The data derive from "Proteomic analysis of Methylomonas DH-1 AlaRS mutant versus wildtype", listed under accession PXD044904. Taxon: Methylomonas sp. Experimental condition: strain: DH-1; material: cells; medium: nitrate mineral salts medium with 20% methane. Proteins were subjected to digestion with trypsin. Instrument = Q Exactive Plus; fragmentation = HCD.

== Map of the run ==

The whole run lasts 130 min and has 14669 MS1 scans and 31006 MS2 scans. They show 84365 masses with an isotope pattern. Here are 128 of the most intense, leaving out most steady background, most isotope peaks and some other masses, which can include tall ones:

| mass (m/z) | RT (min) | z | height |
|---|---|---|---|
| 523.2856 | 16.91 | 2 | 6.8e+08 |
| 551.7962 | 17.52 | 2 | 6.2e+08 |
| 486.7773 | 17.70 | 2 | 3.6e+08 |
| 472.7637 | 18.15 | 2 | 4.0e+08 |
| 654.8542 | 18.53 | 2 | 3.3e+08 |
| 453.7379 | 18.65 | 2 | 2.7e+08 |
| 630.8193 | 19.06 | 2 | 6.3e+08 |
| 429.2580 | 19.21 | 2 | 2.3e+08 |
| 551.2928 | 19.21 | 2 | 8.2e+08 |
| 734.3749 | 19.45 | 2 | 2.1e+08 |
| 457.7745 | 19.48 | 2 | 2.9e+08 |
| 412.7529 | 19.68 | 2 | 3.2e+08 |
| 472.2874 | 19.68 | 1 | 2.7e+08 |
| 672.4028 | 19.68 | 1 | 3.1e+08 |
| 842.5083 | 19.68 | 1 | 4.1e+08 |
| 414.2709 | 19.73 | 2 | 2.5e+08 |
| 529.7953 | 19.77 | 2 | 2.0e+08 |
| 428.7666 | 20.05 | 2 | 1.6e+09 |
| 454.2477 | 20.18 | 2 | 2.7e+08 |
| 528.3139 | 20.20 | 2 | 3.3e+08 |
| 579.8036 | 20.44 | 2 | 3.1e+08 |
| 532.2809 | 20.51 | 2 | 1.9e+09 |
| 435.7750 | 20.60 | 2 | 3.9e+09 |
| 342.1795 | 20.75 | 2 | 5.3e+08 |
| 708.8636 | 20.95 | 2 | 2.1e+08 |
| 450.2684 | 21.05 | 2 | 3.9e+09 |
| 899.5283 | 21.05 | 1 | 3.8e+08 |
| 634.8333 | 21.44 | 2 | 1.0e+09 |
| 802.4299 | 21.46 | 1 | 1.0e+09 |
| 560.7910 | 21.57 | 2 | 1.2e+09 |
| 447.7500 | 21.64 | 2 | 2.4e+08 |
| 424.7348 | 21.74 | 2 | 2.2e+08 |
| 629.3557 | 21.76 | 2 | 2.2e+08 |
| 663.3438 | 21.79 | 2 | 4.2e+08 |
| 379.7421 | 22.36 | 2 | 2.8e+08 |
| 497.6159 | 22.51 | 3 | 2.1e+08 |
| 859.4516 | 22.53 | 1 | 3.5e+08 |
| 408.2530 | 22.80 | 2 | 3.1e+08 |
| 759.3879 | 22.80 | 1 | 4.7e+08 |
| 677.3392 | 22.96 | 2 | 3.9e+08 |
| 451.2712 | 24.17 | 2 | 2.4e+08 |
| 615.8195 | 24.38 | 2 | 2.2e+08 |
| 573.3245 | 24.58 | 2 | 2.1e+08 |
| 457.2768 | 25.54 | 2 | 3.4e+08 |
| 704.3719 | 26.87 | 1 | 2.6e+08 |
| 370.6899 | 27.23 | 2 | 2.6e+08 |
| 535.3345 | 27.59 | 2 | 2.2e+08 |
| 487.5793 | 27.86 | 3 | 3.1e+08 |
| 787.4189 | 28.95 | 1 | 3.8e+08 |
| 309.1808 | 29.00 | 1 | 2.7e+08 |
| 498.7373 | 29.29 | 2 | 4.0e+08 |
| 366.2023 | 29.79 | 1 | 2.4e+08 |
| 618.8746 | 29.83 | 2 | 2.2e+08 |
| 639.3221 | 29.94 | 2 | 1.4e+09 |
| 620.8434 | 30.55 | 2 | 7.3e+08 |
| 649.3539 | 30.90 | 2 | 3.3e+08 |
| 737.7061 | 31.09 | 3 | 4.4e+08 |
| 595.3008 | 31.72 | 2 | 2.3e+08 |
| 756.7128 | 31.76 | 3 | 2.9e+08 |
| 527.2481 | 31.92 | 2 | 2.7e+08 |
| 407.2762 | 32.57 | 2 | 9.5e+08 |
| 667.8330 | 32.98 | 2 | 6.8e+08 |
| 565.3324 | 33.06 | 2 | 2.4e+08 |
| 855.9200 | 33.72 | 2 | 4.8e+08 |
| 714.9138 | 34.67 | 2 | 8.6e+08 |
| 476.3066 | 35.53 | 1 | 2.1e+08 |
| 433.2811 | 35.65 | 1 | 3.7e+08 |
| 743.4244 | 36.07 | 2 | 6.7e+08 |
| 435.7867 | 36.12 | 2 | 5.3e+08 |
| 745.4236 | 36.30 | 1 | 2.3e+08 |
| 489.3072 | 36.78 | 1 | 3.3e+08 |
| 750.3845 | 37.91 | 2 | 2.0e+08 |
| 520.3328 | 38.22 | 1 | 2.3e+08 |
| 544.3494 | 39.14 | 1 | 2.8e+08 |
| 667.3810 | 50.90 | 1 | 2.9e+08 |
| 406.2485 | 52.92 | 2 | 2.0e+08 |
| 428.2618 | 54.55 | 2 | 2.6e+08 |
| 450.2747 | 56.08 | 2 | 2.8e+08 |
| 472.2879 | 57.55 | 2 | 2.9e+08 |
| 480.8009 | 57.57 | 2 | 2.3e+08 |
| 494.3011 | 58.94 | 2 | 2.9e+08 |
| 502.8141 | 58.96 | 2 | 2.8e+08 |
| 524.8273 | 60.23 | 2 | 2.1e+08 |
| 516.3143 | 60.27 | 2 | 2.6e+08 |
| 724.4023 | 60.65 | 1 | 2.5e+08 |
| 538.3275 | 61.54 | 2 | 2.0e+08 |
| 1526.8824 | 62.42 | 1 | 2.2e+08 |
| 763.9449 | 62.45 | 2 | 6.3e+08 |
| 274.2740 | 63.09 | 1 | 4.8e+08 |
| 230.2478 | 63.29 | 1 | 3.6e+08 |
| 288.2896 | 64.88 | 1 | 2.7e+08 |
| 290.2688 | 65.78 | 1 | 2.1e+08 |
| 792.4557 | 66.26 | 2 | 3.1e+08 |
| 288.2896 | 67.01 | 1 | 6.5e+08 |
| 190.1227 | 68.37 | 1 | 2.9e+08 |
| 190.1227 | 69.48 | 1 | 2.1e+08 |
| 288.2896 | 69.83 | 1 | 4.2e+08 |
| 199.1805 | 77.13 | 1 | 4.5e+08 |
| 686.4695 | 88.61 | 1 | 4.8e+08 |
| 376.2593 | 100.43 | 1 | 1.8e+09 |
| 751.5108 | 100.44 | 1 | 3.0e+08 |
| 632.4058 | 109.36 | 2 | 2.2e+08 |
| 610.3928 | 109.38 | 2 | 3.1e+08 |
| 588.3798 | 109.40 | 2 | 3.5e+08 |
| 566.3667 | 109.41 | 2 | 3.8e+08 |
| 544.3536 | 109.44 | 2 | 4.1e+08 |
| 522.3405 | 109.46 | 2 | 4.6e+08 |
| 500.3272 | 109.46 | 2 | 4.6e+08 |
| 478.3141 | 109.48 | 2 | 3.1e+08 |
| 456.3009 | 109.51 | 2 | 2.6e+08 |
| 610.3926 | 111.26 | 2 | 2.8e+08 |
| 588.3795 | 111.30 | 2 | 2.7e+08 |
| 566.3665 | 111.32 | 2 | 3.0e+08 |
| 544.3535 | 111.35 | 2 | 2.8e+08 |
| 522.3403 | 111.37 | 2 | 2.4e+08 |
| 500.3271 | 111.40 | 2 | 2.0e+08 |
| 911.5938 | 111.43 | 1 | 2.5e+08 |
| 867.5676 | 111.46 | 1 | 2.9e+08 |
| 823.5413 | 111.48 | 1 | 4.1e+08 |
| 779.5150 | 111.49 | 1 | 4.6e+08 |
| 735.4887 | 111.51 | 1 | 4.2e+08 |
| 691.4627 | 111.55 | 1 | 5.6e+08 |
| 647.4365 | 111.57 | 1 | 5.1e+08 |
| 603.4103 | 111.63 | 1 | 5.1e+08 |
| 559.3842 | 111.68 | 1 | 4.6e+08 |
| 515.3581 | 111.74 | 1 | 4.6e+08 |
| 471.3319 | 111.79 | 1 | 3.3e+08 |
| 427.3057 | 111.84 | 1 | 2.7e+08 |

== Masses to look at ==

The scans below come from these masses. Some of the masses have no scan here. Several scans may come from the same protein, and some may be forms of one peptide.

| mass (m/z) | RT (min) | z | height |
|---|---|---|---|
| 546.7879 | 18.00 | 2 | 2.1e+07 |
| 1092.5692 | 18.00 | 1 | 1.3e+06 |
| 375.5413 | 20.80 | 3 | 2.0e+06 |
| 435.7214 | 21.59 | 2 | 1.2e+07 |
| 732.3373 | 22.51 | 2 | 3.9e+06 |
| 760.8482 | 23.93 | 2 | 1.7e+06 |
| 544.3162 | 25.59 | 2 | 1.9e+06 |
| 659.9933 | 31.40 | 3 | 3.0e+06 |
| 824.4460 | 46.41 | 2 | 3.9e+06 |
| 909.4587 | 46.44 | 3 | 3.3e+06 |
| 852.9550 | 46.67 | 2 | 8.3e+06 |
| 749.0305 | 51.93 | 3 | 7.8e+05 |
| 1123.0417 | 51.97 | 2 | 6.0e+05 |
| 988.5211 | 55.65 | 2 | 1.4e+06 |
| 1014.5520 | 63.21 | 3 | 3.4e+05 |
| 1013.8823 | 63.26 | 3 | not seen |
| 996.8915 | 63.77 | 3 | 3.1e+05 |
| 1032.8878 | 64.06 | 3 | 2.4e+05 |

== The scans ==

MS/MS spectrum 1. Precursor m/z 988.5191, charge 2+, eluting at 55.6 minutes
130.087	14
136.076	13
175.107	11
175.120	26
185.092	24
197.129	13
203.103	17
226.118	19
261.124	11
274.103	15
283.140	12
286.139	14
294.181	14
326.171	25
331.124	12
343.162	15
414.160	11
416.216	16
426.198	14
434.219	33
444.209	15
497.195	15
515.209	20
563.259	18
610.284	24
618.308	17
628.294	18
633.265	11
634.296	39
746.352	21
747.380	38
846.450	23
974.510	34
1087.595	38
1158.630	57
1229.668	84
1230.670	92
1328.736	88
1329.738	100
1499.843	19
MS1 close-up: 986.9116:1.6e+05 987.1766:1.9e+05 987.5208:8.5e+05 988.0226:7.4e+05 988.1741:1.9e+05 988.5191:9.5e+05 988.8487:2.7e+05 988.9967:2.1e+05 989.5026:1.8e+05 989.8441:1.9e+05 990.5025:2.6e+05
Ions assigned: 175.120 -> y1 +R, 434.219 -> y3 +MQ, 563.259 -> y4 +E, 634.296 -> y5 +A, 747.380 -> y6 +L, 846.450 -> y7 +V, 974.510 -> y8 +Q, 1087.595 -> y9 +L, 1158.630 -> y10 +A, 1229.668 -> y11 +A, 1328.736 -> y12 +V, 203.103 -> b2 +TT, 185.092 -> b2-H2O, 286.139 -> b3-H2O, 343.162 -> b4-H2O, 515.209 -> b6-H2O, 628.294 -> b7-H2O, 175.107 -> a2, 274.103 -> int TGD, 331.124 -> int TGDG, 1230.670 -> y11 M+1, 1329.738 -> y12 M+1
Putative IDs:
1) TTTGDGIVAALQVLAEMQR isolated at M+2: high
From: Phosphoglucosamine mutase (glmM, A0A177PA35, Methylomonas koyamae)

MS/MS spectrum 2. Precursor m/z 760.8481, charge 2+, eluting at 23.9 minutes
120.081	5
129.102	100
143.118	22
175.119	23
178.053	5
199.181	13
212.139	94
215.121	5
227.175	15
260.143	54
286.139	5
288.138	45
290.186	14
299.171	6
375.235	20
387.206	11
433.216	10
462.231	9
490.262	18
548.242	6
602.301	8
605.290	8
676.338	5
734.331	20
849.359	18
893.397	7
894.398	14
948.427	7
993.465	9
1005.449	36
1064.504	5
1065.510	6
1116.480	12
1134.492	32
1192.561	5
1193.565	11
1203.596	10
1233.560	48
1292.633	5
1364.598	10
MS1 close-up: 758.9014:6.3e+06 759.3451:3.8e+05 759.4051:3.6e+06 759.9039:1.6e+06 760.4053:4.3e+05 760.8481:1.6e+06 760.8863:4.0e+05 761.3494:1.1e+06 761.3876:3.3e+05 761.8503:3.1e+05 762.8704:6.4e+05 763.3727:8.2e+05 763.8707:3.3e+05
Ions assigned: 175.119 -> y1 +R, 375.235 -> y3 +VT, 490.262 -> y4 +D, 605.290 -> y5 +D, 734.331 -> y6 +E, 849.359 -> y7 +D, 948.427 -> y8 +V, 1005.449 -> y9 +G, 1134.492 -> y10 +E, 1233.560 -> y11 +V, 1364.598 -> y12 +M, 288.138 -> b2 +[+57.0215]-VM, 387.206 -> b3 +V, 1116.480 -> y10-H2O, 129.102 -> a1, 260.143 -> a2, 286.139 -> int VEG
Putative IDs:
1) [+57.0215]-VMVEGVDEDDVTR: medium
From: Phosphoglucosamine mutase (glmM, A0A177PA35, Methylomonas koyamae), if the peptide is right

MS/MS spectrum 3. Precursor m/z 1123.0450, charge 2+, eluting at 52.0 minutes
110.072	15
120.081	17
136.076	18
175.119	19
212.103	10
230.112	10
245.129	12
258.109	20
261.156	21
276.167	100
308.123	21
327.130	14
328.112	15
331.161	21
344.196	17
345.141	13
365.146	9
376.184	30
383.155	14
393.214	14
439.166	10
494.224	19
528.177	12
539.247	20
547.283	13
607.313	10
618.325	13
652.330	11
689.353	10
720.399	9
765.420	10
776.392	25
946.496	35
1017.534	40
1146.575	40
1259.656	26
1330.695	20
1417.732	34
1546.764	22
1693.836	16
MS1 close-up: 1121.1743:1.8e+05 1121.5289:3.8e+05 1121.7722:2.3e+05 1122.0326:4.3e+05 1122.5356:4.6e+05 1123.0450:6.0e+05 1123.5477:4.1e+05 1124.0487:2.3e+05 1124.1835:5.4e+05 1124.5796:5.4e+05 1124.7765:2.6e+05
Ions assigned: 175.119 -> y1 +R, 276.167 -> y2 +T, 547.283 -> y5 +GVD, 618.325 -> y6 +A, 689.353 -> y7 +A, 776.392 -> y8 +S, 946.496 -> y10 +GL, 1017.534 -> y11 +A, 1146.575 -> y12 +E, 1259.656 -> y13 +L, 1330.695 -> y14 +A, 1417.732 -> y15 +S, 1546.764 -> y16 +E, 1693.836 -> y17 +F, 212.103 -> int SAA-H2O, 230.112 -> int SAA, 258.109 -> int EAG, 308.123 -> int SGY, 439.166 -> int SGYM, 120.081 -> immonium F, 136.076 -> immonium Y
Putative IDs:
1) ISGYMFESALEAGLSAAGVDTR: high
From: Phosphoglucosamine mutase (glmM, A0A177PA35, Methylomonas koyamae)

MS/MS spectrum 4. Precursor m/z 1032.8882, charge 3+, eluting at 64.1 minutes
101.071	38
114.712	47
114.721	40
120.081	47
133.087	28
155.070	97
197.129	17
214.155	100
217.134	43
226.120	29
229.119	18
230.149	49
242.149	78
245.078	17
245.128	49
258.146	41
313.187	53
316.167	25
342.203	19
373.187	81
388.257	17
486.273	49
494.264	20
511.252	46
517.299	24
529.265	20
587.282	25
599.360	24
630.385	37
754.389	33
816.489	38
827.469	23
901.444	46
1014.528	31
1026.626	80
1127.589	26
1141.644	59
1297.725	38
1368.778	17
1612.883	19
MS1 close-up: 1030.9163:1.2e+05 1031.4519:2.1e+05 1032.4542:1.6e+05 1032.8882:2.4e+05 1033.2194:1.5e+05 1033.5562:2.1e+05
Ions assigned: 388.257 -> y3 +LQK, 517.299 -> y4 +E, 630.385 -> y5 +L, 816.489 -> y7 +SV, 1026.626 -> y9 +PI, 1141.644 -> y10 +D, 1297.725 -> y12 +GV, 1368.778 -> y13 +A, 1612.883 -> y15 +PF, 242.149 -> b2 +[+57.0215]-AL, 313.187 -> b3 +A, 529.265 -> b5 +SE, 901.444 -> b8 +PQF, 1014.528 -> b9 +I, 1127.589 -> b10 +L, 258.146 -> y2-NH3, 511.252 -> b5-H2O, 101.071 -> a1, 214.155 -> a2, 217.134 -> int PF-CO, 226.120 -> int PQ, 229.119 -> int LD, 245.078 -> int DE, 245.128 -> int PF, 316.167 -> int PFA, 342.203 -> int LLD, 373.187 -> int PQF, 486.273 -> int PQFI, 587.282 -> int PFAGVD, 599.360 -> int PQFIL, 120.081 -> immonium F
Putative IDs:
1) [+57.0215]-ALASEPQFILLDEPFAGVDPISVLELQK: medium
From: Lipopolysaccharide export system ATP-binding protein LptB (A1332_17555, A0A177M7G6, Methylomonas methanica), if the peptide is right

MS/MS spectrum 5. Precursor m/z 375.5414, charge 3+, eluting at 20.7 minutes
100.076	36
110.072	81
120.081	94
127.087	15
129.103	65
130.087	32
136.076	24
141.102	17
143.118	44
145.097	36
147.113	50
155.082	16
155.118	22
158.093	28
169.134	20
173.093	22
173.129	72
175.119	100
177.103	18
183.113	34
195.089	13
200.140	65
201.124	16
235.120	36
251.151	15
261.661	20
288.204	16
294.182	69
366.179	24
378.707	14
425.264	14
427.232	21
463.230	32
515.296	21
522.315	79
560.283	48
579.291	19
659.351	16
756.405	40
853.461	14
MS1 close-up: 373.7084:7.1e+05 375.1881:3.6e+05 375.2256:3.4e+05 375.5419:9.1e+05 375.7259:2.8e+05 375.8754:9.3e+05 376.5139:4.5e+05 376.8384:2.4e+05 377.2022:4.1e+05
Ions assigned: 147.113 -> y1 +K, 294.182 -> y2 +F, 659.351 -> y5 +HLD, 756.405 -> y6 +P, 378.707 -> y6^2, 853.461 -> y7 +P, 427.232 -> y7^2, 173.093 -> b2 +AT, 129.103 -> y1-H2O, 130.087 -> y1-NH3, 155.082 -> b2-H2O, 145.097 -> a2, 366.179 -> int HLD, 463.230 -> int PHLD, 560.283 -> int PPHLD, 110.072 -> immonium H, 120.081 -> immonium F
Putative IDs:
1) ATVPPHLDFK: high
From: Phosphoglucosamine mutase (glmM, A0A177PA35, Methylomonas koyamae)

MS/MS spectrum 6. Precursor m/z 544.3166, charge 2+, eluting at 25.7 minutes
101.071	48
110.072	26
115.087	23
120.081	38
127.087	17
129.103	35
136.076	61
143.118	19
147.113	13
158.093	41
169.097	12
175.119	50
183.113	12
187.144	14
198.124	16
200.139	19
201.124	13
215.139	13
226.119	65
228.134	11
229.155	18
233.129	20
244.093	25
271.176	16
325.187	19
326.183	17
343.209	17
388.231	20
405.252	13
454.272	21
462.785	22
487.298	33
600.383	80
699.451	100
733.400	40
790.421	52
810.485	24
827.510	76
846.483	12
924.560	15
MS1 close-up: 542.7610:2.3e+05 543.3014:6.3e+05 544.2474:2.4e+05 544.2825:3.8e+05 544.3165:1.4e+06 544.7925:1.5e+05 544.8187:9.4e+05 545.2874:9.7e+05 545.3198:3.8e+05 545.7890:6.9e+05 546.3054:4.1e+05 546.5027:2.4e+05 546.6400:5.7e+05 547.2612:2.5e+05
Ions assigned: 175.119 -> y1 +R, 388.231 -> y3 +NV, 487.298 -> y4 +V, 600.383 -> y5 +L, 699.451 -> y6 +V, 827.510 -> y7 +Q, 924.560 -> y8 +P, 462.785 -> y8^2, 158.093 -> y1-NH3, 810.485 -> y7-NH3, 454.272 -> y8-NH3^2, 233.129 -> a2, 198.124 -> int PQ-CO, 200.139 -> int QV-CO, 226.119 -> int PQ, 228.134 -> int QV, 325.187 -> int PQV, 101.071 -> immonium Q, 136.076 -> immonium Y
Putative IDs:
1) YPQVLVNVR: high
From: Phosphoglucosamine mutase (glmM, A0A177PA35, Methylomonas koyamae)

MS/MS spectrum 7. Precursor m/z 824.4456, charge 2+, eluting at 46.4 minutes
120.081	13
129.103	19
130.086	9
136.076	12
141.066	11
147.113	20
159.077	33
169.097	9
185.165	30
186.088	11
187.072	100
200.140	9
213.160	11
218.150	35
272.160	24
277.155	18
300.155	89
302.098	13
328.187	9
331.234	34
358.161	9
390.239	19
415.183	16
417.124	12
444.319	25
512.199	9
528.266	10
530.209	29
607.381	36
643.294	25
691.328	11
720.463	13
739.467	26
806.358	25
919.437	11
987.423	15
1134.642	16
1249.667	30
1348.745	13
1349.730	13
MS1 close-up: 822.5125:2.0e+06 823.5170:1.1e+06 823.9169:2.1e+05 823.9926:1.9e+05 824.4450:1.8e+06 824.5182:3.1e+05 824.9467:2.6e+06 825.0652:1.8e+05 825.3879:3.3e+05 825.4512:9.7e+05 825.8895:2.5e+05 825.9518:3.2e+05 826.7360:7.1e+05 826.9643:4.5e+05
Ions assigned: 147.113 -> y1 +K, 218.150 -> y2 +A, 331.234 -> y3 +I, 444.319 -> y4 +I, 607.381 -> y5 +Y, 720.463 -> y6 +I, 1134.642 -> y10, 1249.667 -> y11 +D, 1348.745 -> y12 +V, 187.072 -> b2 +GE, 300.155 -> b3 +I, 129.103 -> y1-H2O, 130.086 -> y1-NH3, 200.140 -> y2-H2O, 159.077 -> a2, 272.160 -> a3, 185.165 -> int IV-CO, 213.160 -> int IV, 277.155 -> int IY, 302.098 -> int GDE, 328.187 -> int IVD, 358.161 -> int DEL, 390.239 -> int LIY, 415.183 -> int GDEL, 417.124 -> int DGDE, 136.076 -> immonium Y
Putative IDs:
1) GEIVDGDELIYIIAK: high
From: Phosphoglucosamine mutase (glmM, A0A177PA35, Methylomonas koyamae)

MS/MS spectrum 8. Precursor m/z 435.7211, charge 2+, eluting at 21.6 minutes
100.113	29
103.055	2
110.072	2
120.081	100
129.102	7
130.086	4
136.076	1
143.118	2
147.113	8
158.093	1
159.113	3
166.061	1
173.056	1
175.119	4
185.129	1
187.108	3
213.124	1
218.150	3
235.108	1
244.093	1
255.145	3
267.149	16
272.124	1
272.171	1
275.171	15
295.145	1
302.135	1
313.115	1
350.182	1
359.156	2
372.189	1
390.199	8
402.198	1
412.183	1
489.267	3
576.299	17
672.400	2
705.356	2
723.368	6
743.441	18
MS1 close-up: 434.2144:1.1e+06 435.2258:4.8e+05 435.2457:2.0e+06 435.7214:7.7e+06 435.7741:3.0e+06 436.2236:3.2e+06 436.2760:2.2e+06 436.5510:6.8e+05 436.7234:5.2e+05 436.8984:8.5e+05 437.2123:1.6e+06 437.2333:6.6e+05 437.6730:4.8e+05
Ions assigned: 147.113 -> y1 +K, 218.150 -> y2 +A, 275.171 -> y3 +G, 390.199 -> y4 +D, 489.267 -> y5 +V, 576.299 -> y6 +S, 723.368 -> y7 +F, 295.145 -> b2 +FF, 129.102 -> y1-H2O, 130.086 -> y1-NH3, 372.189 -> y4-H2O, 705.356 -> y7-H2O, 267.149 -> a2, 159.113 -> int SV-CO, 173.056 -> int DG, 187.108 -> int SV, 235.108 -> int FS, 244.093 -> int DGA, 272.124 -> int VDG, 302.135 -> int SVD, 359.156 -> int SVDG, 120.081 -> immonium F
Putative IDs:
1) FFSVDGAK: high
From: Phosphoglucosamine mutase (glmM, A0A177PA35, Methylomonas koyamae)

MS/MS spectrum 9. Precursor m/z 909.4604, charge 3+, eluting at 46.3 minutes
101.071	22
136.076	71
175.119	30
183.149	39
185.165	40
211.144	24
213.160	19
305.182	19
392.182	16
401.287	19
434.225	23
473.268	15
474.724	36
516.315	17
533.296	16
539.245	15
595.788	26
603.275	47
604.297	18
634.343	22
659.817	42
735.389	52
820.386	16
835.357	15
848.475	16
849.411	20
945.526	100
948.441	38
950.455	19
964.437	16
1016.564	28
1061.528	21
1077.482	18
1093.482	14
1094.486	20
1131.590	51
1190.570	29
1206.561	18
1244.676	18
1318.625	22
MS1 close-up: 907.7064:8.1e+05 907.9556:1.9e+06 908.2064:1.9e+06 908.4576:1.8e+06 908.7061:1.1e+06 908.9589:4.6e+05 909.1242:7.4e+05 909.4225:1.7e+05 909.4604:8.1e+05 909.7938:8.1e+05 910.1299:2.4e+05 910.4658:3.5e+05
Ions assigned: 305.182 -> y3 +SAK, 434.225 -> y4 +E, 533.296 -> y5 +V, 634.343 -> y6 +T, 735.389 -> y7 +T, 848.475 -> y8 +I, 945.526 -> y9 +P, 473.268 -> y9^2, 1016.564 -> y10 +A, 1131.590 -> y11 +D, 1244.676 -> y12 +L, 211.144 -> b2 +LP, 820.386 -> b7, 948.441 -> b8 +Q, 474.724 -> b8^2, 1061.528 -> b9 +I, 1190.570 -> b10 +E, 595.788 -> b10^2, 1318.625 -> b11 +Q, 659.817 -> b11^2, 183.149 -> a2, 392.182 -> int YLD, 101.071 -> immonium Q, 136.076 -> immonium Y
Putative IDs:
1) LPDEVEHQIEQYLDAPITTVESAK isolated at M+1: high
From: Phosphoglucosamine mutase (glmM, A0A177PA35, Methylomonas koyamae)

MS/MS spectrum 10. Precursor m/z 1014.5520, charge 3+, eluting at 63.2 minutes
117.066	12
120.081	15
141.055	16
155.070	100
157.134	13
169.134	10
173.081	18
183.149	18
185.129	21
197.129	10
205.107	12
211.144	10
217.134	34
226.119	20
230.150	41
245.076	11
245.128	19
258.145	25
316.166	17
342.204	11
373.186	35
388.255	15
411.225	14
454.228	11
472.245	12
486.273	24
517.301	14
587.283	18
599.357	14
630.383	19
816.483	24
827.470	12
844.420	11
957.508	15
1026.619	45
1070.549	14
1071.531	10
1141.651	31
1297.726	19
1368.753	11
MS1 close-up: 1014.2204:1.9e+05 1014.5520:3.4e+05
Ions assigned: 388.255 -> y3 +LQK, 517.301 -> y4 +E, 630.383 -> y5 +L, 816.483 -> y7 +SV, 1026.619 -> y9 +PI, 1141.651 -> y10 +D, 1297.726 -> y12 +GV, 1368.753 -> y13 +A, 185.129 -> b2 +AL, 472.245 -> b5 +ASE, 844.420 -> b8 +PQF, 957.508 -> b9 +I, 258.145 -> y2-NH3, 454.228 -> b5-H2O, 157.134 -> a2, 316.166 -> int PFA, 342.204 -> int LLD, 373.186 -> int PQF, 486.273 -> int PQFI, 587.283 -> int PFAGVD, 599.357 -> int PQFIL, 120.081 -> immonium F
Putative IDs:
1) ALASEPQFILLDEPFAGVDPISVLELQK isolated at M+2: fairly high
From: Lipopolysaccharide export system ATP-binding protein LptB (A1332_17555, A0A177M7G6, Methylomonas methanica)

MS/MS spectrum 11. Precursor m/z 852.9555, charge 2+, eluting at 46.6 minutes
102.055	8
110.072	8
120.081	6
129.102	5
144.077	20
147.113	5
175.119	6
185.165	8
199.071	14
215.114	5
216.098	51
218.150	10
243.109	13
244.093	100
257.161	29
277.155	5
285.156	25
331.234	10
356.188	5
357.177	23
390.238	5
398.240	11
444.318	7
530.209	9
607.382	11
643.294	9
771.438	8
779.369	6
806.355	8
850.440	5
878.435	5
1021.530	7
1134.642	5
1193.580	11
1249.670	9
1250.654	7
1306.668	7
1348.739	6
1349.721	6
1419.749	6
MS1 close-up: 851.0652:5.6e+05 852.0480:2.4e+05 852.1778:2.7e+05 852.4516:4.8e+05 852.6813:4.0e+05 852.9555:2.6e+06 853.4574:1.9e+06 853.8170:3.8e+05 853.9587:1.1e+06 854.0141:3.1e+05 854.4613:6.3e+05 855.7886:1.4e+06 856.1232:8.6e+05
Against scan 7, the neutral mass is about 57.02 Da heavier. Shared peaks include scan 7's y1, y2, y3, y4, y5, y10, y11 and y12. Shifted by that mass: that scan's b2 to 244.093, b3 to 357.177.
Ions assigned: 147.113 -> y1 +K, 218.150 -> y2 +A, 331.234 -> y3 +I, 444.318 -> y4 +I, 607.382 -> y5 +Y, 1134.642 -> y10, 1249.670 -> y11 +D, 1348.739 -> y12 +V, 244.093 -> b2 +[+57.0215]-GE, 357.177 -> b3 +I, 129.102 -> y1-H2O, 216.098 -> a2, 277.155 -> int IY, 390.238 -> int LIY, 102.055 -> immonium E
Putative IDs:
1) [+57.0215]-GEIVDGDELIYIIAK: medium
From: Phosphoglucosamine mutase (glmM, A0A177PA35, Methylomonas koyamae), if the peptide is right

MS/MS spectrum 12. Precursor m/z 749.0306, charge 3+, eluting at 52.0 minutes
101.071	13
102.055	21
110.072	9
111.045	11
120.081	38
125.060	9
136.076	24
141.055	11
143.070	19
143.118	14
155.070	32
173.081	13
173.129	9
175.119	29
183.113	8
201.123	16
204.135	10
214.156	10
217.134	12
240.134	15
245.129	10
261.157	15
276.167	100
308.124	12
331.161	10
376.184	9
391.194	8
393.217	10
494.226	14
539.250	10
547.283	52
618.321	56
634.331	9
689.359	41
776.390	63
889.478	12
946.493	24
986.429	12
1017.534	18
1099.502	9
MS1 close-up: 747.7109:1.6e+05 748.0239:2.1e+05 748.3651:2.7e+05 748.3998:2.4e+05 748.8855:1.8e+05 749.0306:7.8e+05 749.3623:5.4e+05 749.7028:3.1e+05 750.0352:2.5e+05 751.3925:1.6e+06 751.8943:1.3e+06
The same neutral mass as scan 3, in a different charge state and at about the same time. Recurring here: that scan's y1, y2, y5, y6, y7, y8, y10 and y11.
Ions assigned: 175.119 -> y1 +R, 276.167 -> y2 +T, 391.194 -> y3 +D, 547.283 -> y5 +GV, 618.321 -> y6 +A, 689.359 -> y7 +A, 776.390 -> y8 +S, 889.478 -> y9 +L, 946.493 -> y10 +G, 1017.534 -> y11 +A, 201.123 -> b2 +IS, 986.429 -> b9, 183.113 -> b2-H2O, 240.134 -> b3-H2O, 173.129 -> a2, 308.124 -> int SGY, 102.055 -> immonium E, 120.081 -> immonium F, 136.076 -> immonium Y
Putative IDs:
1) ISGYMFESALEAGLSAAGVDTR: high
From: Phosphoglucosamine mutase (glmM, A0A177PA35, Methylomonas koyamae)

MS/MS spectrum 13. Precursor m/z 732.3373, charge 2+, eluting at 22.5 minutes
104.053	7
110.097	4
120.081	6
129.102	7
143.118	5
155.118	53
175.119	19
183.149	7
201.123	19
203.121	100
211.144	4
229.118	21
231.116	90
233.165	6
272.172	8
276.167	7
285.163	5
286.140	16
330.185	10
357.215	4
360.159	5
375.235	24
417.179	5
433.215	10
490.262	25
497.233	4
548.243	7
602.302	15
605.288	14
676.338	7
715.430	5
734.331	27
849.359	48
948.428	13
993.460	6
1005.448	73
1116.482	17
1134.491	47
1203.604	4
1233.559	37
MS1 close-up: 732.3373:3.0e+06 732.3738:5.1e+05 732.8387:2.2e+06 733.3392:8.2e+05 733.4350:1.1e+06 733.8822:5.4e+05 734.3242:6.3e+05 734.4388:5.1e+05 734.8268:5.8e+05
Ions assigned: 175.119 -> y1 +R, 276.167 -> y2 +T, 375.235 -> y3 +V, 490.262 -> y4 +D, 605.288 -> y5 +D, 734.331 -> y6 +E, 849.359 -> y7 +D, 948.428 -> y8 +V, 1005.448 -> y9 +G, 1134.491 -> y10 +E, 1233.559 -> y11 +V, 231.116 -> b2 +VM, 330.185 -> b3 +V, 1116.482 -> y10-H2O, 203.121 -> a2, 201.123 -> int VT, 229.118 -> int VE, 286.140 -> int VEG, 360.159 -> int MVE, 417.179 -> int MVEG, 104.053 -> immonium M
Putative IDs:
1) VMVEGVDEDDVTR: high
From: Phosphoglucosamine mutase (glmM, A0A177PA35, Methylomonas koyamae)

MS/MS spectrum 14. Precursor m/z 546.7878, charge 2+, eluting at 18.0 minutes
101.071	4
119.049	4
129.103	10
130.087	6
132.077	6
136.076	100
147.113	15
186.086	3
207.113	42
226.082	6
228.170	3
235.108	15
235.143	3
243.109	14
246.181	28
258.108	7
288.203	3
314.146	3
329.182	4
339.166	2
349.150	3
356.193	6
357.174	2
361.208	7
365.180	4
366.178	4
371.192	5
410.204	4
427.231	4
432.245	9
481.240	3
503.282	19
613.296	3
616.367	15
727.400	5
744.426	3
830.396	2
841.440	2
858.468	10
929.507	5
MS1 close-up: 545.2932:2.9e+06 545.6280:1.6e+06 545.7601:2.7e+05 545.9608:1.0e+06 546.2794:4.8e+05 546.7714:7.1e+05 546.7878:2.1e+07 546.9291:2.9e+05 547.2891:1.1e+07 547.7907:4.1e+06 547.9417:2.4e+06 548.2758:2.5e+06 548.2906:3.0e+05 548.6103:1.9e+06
Ions assigned: 147.113 -> y1 +K, 246.181 -> y2 +V, 361.208 -> y3 +D, 432.245 -> y4 +A, 503.282 -> y5 +A, 616.367 -> y6 +L, 744.426 -> y7 +Q, 858.468 -> y8 +N, 929.507 -> y9 +A, 235.108 -> b2 +YA, 349.150 -> b3 +N, 129.103 -> y1-H2O, 130.087 -> y1-NH3, 228.170 -> y2-H2O, 727.400 -> y7-NH3, 841.440 -> y8-NH3, 207.113 -> a2, 186.086 -> int AN, 243.109 -> int NQ, 258.108 -> int AAD, 314.146 -> int ANQ, 356.193 -> int NQL, 371.192 -> int LAAD, 427.231 -> int ANQL, 101.071 -> immonium Q, 136.076 -> immonium Y
Putative IDs:
1) YANQLAADVK: high
From: Phosphoglucosamine mutase (glmM, A0A177PA35, Methylomonas koyamae)

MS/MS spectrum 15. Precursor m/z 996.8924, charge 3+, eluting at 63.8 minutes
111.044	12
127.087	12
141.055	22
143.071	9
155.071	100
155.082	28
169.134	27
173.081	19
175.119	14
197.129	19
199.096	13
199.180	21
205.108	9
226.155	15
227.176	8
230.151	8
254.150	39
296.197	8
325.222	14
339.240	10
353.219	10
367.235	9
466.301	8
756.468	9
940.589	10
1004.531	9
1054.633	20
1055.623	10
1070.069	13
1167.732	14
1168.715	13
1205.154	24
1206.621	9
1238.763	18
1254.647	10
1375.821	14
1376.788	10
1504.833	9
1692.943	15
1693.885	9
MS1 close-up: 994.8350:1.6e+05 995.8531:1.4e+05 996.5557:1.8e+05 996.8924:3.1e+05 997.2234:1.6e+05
Ions assigned: 175.119 -> y1 +R, 756.468 -> y6, 940.589 -> y8 +AL, 1054.633 -> y9 +N, 1167.732 -> y10 +L, 1238.763 -> y11 +A, 1375.821 -> y12 +H, 1504.833 -> y13 +E, 1692.943 -> y15 +GM, 1205.154 -> y22^2, 227.176 -> b2 +LL, 199.180 -> a2, 254.150 -> int GPV, 296.197 -> int PVV, 353.219 -> int GPVV, 367.235 -> int LGPV
Putative IDs:
1) LLGPVVGTLMSNLGMEHALNALNLQLLR isolated at M+1: fairly high
From: Phosphoglucosamine mutase (glmM, A0A177PA35, Methylomonas koyamae)

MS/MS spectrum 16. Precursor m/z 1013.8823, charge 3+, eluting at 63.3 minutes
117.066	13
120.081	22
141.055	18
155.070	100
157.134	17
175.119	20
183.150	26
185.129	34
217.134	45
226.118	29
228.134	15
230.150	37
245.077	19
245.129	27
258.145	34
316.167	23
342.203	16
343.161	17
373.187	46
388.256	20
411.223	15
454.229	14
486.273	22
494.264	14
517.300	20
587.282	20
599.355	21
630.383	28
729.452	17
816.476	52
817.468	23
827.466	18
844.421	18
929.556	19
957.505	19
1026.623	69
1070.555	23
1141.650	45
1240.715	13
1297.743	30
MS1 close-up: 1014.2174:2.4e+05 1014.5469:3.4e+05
Ions assigned: 388.256 -> y3 +LQK, 517.300 -> y4 +E, 630.383 -> y5 +L, 729.452 -> y6 +V, 816.476 -> y7 +S, 1026.623 -> y9 +PI, 1141.650 -> y10 +D, 1240.715 -> y11 +V, 1297.743 -> y12 +G, 185.129 -> b2 +AL, 844.421 -> b8, 957.505 -> b9 +I, 258.145 -> y2-NH3, 454.229 -> b5-H2O, 157.134 -> a2, 217.134 -> int PF-CO, 226.118 -> int PQ, 228.134 -> int AGV, 245.077 -> int DE, 245.129 -> int PF, 316.167 -> int PFA, 342.203 -> int LLD, 343.161 -> int AGVD, 373.187 -> int PQF, 486.273 -> int PQFI, 587.282 -> int PFAGVD, 599.355 -> int PQFIL, 120.081 -> immonium F
Putative IDs:
1) ALASEPQFILLDEPFAGVDPISVLELQK: fairly high
From: Lipopolysaccharide export system ATP-binding protein LptB (A1332_17555, A0A177M7G6, Methylomonas methanica)

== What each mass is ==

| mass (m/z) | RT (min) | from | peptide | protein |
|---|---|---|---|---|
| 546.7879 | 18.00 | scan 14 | YANQLAADVK | glmM |
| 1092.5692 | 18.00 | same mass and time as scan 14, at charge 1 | YANQLAADVK | glmM |
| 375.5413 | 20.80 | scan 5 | ATVPPHLDFK | glmM |
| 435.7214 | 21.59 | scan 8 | FFSVDGAK | glmM |
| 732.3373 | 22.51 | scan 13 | VMVEGVDEDDVTR | glmM |
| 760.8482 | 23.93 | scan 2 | [+57.0215]-VMVEGVDEDDVTR (uncertain) | glmM, if the peptide is right |
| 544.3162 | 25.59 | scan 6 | YPQVLVNVR | glmM |
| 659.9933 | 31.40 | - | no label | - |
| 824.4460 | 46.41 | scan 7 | GEIVDGDELIYIIAK | glmM |
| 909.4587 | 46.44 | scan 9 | LPDEVEHQIEQYLDAPITTVESAK isolated at M+1 | glmM |
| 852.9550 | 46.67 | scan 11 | [+57.0215]-GEIVDGDELIYIIAK (uncertain) | glmM, if the peptide is right |
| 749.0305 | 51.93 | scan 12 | ISGYMFESALEAGLSAAGVDTR | glmM |
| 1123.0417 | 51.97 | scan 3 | ISGYMFESALEAGLSAAGVDTR | glmM |
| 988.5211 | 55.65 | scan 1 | TTTGDGIVAALQVLAEMQR isolated at M+2 | glmM |
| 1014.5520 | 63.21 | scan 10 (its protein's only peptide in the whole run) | ALASEPQFILLDEPFAGVDPISVLELQK isolated at M+2 | Lipopolysaccharide export system ATP-binding protein LptB (A0A177M7G6) (rests on one peptide) |
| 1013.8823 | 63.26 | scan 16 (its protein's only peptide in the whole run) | ALASEPQFILLDEPFAGVDPISVLELQK | Lipopolysaccharide export system ATP-binding protein LptB (A0A177M7G6) (rests on one peptide) |
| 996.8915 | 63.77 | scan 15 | LLGPVVGTLMSNLGMEHALNALNLQLLR isolated at M+1 | glmM |
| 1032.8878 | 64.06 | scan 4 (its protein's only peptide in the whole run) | [+57.0215]-ALASEPQFILLDEPFAGVDPISVLELQK (uncertain) | Lipopolysaccharide export system ATP-binding protein LptB (A0A177M7G6), if the peptide is right (rests on one peptide) |

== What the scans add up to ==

- Scans 1, 3, 5, 6, 7, 8, 9, 12, 13, 14 and 15: 10 peptides of Phosphoglucosamine mutase (glmM, A0A177PA35, Methylomonas koyamae). These scans cover residues 52-73, 112-143, 163-172, 253-267, 275-302, 335-353, 368-376 and 419-441 of its 446 residues. Scans 2 and 11 may belong here too.